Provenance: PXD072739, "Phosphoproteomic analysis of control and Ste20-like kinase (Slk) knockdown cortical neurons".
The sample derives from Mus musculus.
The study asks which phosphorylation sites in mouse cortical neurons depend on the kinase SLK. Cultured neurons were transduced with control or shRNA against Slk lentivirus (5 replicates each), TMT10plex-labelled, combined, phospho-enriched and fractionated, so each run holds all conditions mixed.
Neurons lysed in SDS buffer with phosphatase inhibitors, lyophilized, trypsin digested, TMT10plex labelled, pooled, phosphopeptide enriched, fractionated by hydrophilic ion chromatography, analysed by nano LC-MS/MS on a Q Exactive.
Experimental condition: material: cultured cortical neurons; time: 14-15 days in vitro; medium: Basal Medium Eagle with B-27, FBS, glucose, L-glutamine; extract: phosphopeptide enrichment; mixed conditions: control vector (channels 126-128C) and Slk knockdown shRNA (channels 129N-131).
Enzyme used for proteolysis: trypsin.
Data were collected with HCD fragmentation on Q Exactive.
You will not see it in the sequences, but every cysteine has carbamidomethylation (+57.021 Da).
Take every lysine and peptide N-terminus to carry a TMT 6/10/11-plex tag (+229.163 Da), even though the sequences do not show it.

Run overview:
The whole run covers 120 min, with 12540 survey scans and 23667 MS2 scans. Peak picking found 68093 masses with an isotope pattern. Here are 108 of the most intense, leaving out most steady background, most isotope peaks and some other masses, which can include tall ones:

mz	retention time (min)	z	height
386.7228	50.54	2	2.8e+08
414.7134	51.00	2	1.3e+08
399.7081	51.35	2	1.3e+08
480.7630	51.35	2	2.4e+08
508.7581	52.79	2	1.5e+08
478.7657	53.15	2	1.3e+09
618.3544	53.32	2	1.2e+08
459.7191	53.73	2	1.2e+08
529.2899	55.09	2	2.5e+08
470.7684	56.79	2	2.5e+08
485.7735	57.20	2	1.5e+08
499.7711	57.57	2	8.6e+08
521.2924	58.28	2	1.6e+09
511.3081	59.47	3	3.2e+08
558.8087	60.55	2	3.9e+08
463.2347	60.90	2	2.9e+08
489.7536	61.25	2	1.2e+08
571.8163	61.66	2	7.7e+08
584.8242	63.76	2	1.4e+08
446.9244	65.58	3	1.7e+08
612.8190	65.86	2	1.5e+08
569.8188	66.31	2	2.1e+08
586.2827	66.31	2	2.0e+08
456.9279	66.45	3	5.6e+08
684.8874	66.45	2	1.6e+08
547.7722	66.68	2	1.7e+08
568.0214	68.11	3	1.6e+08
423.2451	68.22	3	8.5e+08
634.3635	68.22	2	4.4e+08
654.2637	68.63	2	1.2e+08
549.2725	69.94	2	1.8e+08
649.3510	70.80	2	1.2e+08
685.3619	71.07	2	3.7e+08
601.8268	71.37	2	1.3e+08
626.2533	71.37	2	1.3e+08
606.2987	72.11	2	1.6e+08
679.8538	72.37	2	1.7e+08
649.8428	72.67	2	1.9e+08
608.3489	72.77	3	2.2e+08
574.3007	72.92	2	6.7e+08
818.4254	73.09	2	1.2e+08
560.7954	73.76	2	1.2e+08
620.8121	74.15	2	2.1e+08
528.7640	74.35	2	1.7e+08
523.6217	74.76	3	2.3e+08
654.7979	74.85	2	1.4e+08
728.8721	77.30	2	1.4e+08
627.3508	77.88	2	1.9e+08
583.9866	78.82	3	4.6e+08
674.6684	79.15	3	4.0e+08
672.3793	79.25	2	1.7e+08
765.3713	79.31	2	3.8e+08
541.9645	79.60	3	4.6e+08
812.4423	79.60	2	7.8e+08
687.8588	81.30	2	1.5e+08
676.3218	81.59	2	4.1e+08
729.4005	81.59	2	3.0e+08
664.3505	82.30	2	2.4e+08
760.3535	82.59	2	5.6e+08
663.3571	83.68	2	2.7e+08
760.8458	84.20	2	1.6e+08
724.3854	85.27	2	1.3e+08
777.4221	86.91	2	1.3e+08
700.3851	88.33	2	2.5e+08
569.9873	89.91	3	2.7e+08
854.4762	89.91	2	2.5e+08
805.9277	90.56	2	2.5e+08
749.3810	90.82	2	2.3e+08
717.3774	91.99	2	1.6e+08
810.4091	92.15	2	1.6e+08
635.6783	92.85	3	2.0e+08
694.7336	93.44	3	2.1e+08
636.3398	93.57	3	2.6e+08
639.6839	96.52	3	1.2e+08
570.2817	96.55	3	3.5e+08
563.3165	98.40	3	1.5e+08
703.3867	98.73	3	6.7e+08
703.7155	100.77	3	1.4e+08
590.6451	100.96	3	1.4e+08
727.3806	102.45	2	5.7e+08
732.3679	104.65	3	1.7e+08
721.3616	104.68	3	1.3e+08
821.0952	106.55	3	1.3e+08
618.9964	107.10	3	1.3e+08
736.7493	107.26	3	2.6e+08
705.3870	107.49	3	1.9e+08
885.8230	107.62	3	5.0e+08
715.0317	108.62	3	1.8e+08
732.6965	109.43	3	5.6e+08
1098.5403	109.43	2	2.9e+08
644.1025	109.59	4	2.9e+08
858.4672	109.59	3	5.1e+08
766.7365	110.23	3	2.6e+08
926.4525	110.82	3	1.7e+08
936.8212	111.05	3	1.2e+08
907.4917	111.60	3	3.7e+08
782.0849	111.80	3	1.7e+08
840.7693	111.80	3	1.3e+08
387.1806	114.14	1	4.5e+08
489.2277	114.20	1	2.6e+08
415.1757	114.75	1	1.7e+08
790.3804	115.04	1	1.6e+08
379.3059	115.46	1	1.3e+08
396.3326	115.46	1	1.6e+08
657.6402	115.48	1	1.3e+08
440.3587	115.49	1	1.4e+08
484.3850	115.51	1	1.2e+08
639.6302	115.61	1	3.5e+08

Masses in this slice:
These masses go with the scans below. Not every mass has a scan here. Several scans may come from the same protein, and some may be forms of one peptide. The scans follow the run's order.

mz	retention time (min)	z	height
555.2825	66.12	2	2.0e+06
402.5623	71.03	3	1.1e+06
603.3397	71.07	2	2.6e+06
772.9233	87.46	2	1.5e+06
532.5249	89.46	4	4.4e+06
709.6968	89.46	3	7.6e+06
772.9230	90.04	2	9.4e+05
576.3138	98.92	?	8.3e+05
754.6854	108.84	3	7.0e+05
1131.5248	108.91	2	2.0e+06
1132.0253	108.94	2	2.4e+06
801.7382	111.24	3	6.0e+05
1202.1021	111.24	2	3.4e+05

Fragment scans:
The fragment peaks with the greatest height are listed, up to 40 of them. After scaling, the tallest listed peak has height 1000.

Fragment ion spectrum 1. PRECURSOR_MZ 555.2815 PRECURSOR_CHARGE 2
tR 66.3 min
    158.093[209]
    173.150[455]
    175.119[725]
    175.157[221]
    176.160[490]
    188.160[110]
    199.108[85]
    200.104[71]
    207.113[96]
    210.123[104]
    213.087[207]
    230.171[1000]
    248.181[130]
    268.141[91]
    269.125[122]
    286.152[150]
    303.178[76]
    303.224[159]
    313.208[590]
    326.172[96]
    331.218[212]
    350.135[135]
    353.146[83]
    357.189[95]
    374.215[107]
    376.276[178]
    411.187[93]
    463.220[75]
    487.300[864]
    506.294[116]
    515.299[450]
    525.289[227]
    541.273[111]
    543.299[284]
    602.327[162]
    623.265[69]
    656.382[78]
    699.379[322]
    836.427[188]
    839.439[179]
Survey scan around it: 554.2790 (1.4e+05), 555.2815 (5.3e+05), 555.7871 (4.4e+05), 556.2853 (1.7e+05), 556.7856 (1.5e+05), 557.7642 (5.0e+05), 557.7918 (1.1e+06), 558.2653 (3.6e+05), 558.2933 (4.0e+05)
Likeliest peptide: T(+79.97)PDIAQR
Match confidence: 99%
Fragment assignments:
158.093 y_1-NH3
175.119 y_1
230.171 intact tag
286.152 y_2-NH3
303.178 y_2
326.172 PDI internal
357.189 y_3-NH3
374.215 y_3
411.187 b_1
487.300 y_4
506.294 prec-H3PO4++
525.289 b_3-H3PO4
602.327 y_5
623.265 b_3
699.379 y_6

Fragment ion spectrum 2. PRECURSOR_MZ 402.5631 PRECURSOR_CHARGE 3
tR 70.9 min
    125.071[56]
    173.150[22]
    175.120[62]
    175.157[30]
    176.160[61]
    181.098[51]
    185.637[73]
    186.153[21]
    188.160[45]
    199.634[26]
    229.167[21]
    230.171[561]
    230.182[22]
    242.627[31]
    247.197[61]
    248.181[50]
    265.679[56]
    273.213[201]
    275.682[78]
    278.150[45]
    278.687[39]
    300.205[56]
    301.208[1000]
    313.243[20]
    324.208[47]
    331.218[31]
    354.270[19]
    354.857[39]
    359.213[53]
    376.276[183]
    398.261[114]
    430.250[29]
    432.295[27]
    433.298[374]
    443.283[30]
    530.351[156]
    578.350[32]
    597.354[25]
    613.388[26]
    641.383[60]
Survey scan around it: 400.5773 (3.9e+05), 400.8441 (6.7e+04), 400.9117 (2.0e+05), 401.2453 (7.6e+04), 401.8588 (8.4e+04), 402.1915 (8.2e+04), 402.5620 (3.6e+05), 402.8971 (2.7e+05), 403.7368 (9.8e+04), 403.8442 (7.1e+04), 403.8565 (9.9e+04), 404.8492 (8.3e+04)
Likeliest peptide: APPT(+79.97)PGK
Match confidence: 99%
Fragment assignments:
230.171 intact tag
265.679 y_3++
273.213 a_1
301.208 b_1
376.276 y_1
398.261 b_2
433.298 y_2
530.351 y_3
578.350 b_4-H3PO4
613.388 y_4-H3PO4

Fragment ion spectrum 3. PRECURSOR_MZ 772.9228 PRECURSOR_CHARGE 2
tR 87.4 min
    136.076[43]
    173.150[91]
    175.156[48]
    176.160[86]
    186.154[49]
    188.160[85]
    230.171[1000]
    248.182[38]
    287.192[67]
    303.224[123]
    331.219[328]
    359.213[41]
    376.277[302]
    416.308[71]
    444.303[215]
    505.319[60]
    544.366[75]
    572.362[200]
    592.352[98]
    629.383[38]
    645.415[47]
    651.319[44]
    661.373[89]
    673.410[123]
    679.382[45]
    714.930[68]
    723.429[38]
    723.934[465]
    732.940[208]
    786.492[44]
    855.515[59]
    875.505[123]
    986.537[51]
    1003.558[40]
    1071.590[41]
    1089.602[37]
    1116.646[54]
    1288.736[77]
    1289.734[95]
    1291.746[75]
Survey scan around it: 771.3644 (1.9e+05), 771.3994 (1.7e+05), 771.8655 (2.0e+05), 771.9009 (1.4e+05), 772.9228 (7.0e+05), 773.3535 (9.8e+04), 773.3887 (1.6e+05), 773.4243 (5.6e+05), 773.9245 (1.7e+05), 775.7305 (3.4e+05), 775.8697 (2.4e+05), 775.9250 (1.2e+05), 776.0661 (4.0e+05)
Likeliest peptide: TLQTLS(+79.97)SEK
Match confidence: 98%
Fragment assignments:
230.171 intact tag
303.224 a_1
331.219 b_1
376.277 y_1
416.308 a_2
444.303 b_2
505.319 y_2
544.366 a_3
572.362 b_3
592.352 y_3
645.415 a_4
661.373 y_4-H3PO4
673.410 b_4
723.934 prec-H3PO4++
786.492 b_5
855.515 b_6-H3PO4
875.505 y_6-H3PO4
1003.558 y_7-H3PO4
1071.590 b_8-H3PO4
1116.646 y_8-H3PO4

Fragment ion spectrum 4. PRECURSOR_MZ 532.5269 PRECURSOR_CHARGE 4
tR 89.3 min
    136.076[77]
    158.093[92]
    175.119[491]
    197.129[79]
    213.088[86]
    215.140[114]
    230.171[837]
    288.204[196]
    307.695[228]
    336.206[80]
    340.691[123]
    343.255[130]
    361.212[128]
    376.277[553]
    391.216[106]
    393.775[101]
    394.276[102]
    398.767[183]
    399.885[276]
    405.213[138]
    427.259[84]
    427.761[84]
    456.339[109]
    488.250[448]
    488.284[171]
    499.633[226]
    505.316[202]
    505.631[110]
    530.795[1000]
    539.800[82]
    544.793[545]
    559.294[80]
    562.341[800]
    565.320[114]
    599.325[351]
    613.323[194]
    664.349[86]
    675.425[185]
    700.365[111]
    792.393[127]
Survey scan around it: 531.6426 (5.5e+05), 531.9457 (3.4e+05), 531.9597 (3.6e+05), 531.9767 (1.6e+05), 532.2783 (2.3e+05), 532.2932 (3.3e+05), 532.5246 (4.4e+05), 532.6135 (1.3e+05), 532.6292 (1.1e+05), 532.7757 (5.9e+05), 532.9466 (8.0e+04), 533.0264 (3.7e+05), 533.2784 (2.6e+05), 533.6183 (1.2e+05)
Likeliest peptide: MYREPS(+79.97)LHEIGEK
Match confidence: 99%
Fragment assignments:
136.076 imm. Y
230.171 intact tag
340.691 b_3++
361.212 b_1
376.277 y_1
405.213 b_4++
488.250 b_6-H3PO4++
505.316 y_2
544.793 b_7-H3PO4++
562.341 y_3
613.323 b_8-H3PO4++
675.425 y_4
792.393 b_4-NH3

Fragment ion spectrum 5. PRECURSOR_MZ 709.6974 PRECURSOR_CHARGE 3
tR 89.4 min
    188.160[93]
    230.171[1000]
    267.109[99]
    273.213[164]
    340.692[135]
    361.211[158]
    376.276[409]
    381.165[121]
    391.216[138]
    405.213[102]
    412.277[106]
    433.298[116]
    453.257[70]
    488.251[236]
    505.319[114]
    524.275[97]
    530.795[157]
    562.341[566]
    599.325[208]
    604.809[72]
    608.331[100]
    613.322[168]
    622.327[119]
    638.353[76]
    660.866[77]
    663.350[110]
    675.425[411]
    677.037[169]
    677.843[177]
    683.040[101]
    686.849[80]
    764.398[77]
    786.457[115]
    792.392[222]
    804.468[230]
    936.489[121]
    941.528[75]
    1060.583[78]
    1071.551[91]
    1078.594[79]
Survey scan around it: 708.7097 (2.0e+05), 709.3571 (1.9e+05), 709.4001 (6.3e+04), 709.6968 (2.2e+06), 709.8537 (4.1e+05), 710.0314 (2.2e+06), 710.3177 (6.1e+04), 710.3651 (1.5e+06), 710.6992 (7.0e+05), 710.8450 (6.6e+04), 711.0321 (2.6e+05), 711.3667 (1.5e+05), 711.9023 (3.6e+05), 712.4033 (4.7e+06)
Same neutral mass as scan 4, in a different charge state and at about the same time. The peaks in common include that scan's b_1, b_3++, b_4++, y_1, y_2, y_3 and y_4.
Likeliest peptide: MYREPS(+79.97)LHEIGEK
Match confidence: 99%
Fragment assignments:
230.171 intact tag
267.109 HE internal
340.692 b_3++
361.211 b_1
376.276 y_1
405.213 b_4++
488.251 b_6-H3PO4++
505.319 y_2
524.275 b_2
562.341 y_3
613.322 b_8-H3PO4++
663.350 b_3-NH3
675.425 y_4
677.037 prec-H3PO4+++
677.843 b_9-H3PO4++
786.457 y_5-H2O
792.392 b_4-NH3
804.468 y_5
941.528 y_6

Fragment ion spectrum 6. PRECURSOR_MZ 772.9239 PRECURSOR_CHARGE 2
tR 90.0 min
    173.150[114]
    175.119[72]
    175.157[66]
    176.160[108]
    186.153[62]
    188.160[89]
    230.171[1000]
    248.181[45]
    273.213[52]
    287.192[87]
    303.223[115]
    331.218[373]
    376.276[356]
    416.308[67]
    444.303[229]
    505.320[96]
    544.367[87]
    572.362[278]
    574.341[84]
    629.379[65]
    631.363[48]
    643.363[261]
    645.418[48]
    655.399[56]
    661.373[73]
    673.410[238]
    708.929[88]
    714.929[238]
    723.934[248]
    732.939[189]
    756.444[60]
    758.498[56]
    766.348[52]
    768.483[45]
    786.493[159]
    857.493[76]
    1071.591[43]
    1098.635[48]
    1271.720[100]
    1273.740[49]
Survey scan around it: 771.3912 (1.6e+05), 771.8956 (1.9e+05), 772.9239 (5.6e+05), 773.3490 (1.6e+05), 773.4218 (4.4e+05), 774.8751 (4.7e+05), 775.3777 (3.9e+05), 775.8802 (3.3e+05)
Same precursor as scan 3, but 3 min later. A modification may sit on another residue here, which would move the fragments between the two sites. Recurring here: that scan's b_1, b_2, b_3, b_4, b_5, y_1 and y_2.
Likeliest peptide: TLQTLSS(+79.97)EK
Match confidence: 85%
Competing matches: TLQTLS(+79.97)SEK (prob. 15%)
These differ only in where the modification sits.
Fragment assignments for the first candidate:
230.171 intact tag
303.223 a_1
331.218 b_1
376.276 y_1
416.308 a_2
444.303 b_2
505.320 y_2
544.367 a_3
572.362 b_3
574.341 y_3-H3PO4
645.418 a_4
655.399 b_4-H2O
661.373 y_4-H3PO4
673.410 b_4
723.934 prec-H3PO4++
758.498 a_5
768.483 b_5-H2O
786.493 b_5
1071.591 b_8-H3PO4

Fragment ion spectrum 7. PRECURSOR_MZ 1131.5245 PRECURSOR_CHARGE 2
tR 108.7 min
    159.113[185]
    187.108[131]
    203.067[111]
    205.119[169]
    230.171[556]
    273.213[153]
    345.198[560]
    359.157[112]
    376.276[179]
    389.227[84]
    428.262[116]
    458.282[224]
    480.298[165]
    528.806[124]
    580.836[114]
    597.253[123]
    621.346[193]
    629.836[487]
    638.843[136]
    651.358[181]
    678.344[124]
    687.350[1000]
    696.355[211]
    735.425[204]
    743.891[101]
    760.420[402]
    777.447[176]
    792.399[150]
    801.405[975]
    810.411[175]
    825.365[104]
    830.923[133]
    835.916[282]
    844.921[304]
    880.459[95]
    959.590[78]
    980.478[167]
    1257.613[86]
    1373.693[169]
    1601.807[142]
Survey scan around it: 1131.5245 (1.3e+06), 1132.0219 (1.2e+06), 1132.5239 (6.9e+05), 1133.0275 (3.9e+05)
Likeliest peptide: DLYRPLS(+79.97)SDDLDSVGDSV
Match confidence: 90%
Competing matches: DLYRPLSS(+79.97)DDLDSVGDSV (prob. 10%)
These differ only in where the modification sits.
Fragment assignments for the first candidate:
187.108 y_2-H2O
203.067 SD internal
205.119 y_2
230.171 intact tag
345.198 b_1
359.157 y_4-H2O
458.282 b_2
621.346 b_3
629.836 b_9-H3PO4++
687.350 b_10-H3PO4++
743.891 b_11-H3PO4++
760.420 b_4-NH3
777.447 b_4
801.405 b_12-H3PO4++
844.921 b_13-H3PO4++
980.478 b_16-H3PO4++
1373.693 b_10-H3PO4
1601.807 b_12-H3PO4

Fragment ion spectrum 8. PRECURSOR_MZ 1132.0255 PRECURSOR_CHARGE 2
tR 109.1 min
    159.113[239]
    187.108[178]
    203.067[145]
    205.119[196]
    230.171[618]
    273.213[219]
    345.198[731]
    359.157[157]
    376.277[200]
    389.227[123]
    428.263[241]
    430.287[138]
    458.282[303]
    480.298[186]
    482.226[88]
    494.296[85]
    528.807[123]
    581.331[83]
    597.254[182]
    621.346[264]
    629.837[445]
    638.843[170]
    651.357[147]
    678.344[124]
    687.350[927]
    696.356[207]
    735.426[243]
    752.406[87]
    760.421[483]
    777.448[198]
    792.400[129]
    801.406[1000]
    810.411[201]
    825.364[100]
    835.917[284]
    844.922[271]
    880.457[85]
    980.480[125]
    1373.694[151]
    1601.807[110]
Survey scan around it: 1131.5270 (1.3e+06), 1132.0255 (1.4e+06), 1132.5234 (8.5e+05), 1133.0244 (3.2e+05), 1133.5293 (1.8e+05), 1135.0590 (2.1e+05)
Likeliest peptide: DLYRPLS(+79.97)SDDLDSVGDSV as its M+1 isotope
Match confidence: 85%
Competing matches: DLYRPLSS(+79.97)DDLDSVGDSV as its M+1 isotope (prob. 10%)
These differ only in where the modification sits.
Fragment assignments for the first candidate:
187.108 y_2-H2O
203.067 SD internal
205.119 y_2
230.171 intact tag
345.198 b_1
359.157 y_4-H2O
430.287 a_2
458.282 b_2
621.346 b_3
629.837 b_9-H3PO4++
687.350 b_10-H3PO4++
760.421 b_4-NH3
777.448 b_4
801.406 b_12-H3PO4++
844.922 b_13-H3PO4++
980.480 b_16-H3PO4++
1373.694 b_10-H3PO4
1601.807 b_12-H3PO4

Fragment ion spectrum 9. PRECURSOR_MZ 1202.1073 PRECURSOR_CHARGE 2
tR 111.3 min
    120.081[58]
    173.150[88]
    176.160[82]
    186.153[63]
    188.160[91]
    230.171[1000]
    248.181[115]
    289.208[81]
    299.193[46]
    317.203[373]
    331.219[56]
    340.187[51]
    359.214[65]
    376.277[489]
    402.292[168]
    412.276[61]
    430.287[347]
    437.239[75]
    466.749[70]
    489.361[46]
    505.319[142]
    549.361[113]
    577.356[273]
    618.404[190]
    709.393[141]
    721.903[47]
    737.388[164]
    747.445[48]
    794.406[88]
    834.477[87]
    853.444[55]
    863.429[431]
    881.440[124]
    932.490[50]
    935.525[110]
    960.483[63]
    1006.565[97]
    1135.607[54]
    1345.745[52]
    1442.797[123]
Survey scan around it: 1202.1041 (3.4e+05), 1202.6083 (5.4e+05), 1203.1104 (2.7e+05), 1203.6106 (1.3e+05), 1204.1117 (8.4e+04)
Likeliest peptide: SLFCGS(+79.97)PPLEATSELEK
Match confidence: 99%
Fragment assignments:
120.081 imm. F
230.171 intact tag
289.208 a_1
317.203 b_1
340.187 PLE internal
376.277 y_1
402.292 a_2
412.276 b_2-H2O
430.287 b_2
437.239 PPLE internal
505.319 y_2
549.361 a_3
577.356 b_3
618.404 y_3
709.393 a_4
721.903 y_11++
737.388 b_4
747.445 y_4
794.406 b_5
834.477 y_5
863.429 b_6-H3PO4
935.525 y_6
960.483 b_7-H3PO4
1006.565 y_7
1135.607 y_8
1345.745 y_10
1442.797 y_11

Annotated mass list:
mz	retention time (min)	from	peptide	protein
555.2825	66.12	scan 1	T(+79.97)PDIAQR	Stk39
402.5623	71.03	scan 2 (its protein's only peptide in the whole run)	APPT(+79.97)PGK	Cpne1 (rests on one peptide)
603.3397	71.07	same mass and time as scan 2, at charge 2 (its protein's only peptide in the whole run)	APPT(+79.97)PGK	Cpne1 (rests on one peptide)
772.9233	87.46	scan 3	TLQTLS(+79.97)SEK	Dclk1 (or a close relative)
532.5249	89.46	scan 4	MYREPS(+79.97)LHEIGEK	Fgf12
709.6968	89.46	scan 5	MYREPS(+79.97)LHEIGEK	Fgf12
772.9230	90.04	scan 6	TLQTLSS(+79.97)EK (site uncertain)	Dclk1 (or a close relative)
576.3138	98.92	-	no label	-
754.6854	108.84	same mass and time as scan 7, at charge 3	DLYRPLS(+79.97)SDDLDSVGDSV (site uncertain)	Dclk1
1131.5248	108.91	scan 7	DLYRPLS(+79.97)SDDLDSVGDSV (site uncertain)	Dclk1
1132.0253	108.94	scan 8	DLYRPLS(+79.97)SDDLDSVGDSV as its M+1 isotope (site uncertain)	Dclk1
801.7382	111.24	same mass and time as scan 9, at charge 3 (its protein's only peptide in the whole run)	SLFCGS(+79.97)PPLEATSELEK	Clcn2 (rests on one peptide)
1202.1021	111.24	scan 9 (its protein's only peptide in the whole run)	SLFCGS(+79.97)PPLEATSELEK	Clcn2 (rests on one peptide)

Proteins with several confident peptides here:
- Scans 3, 6, 7 and 8: 2 peptides of Isoform 2 of Serine/threonine-protein kinase DCLK1 (Dclk1, Q9JLM8-2). These scans cover residues 46-54 and 346-363 of its 363 residues. 1 of the peptides could also come from a close relative.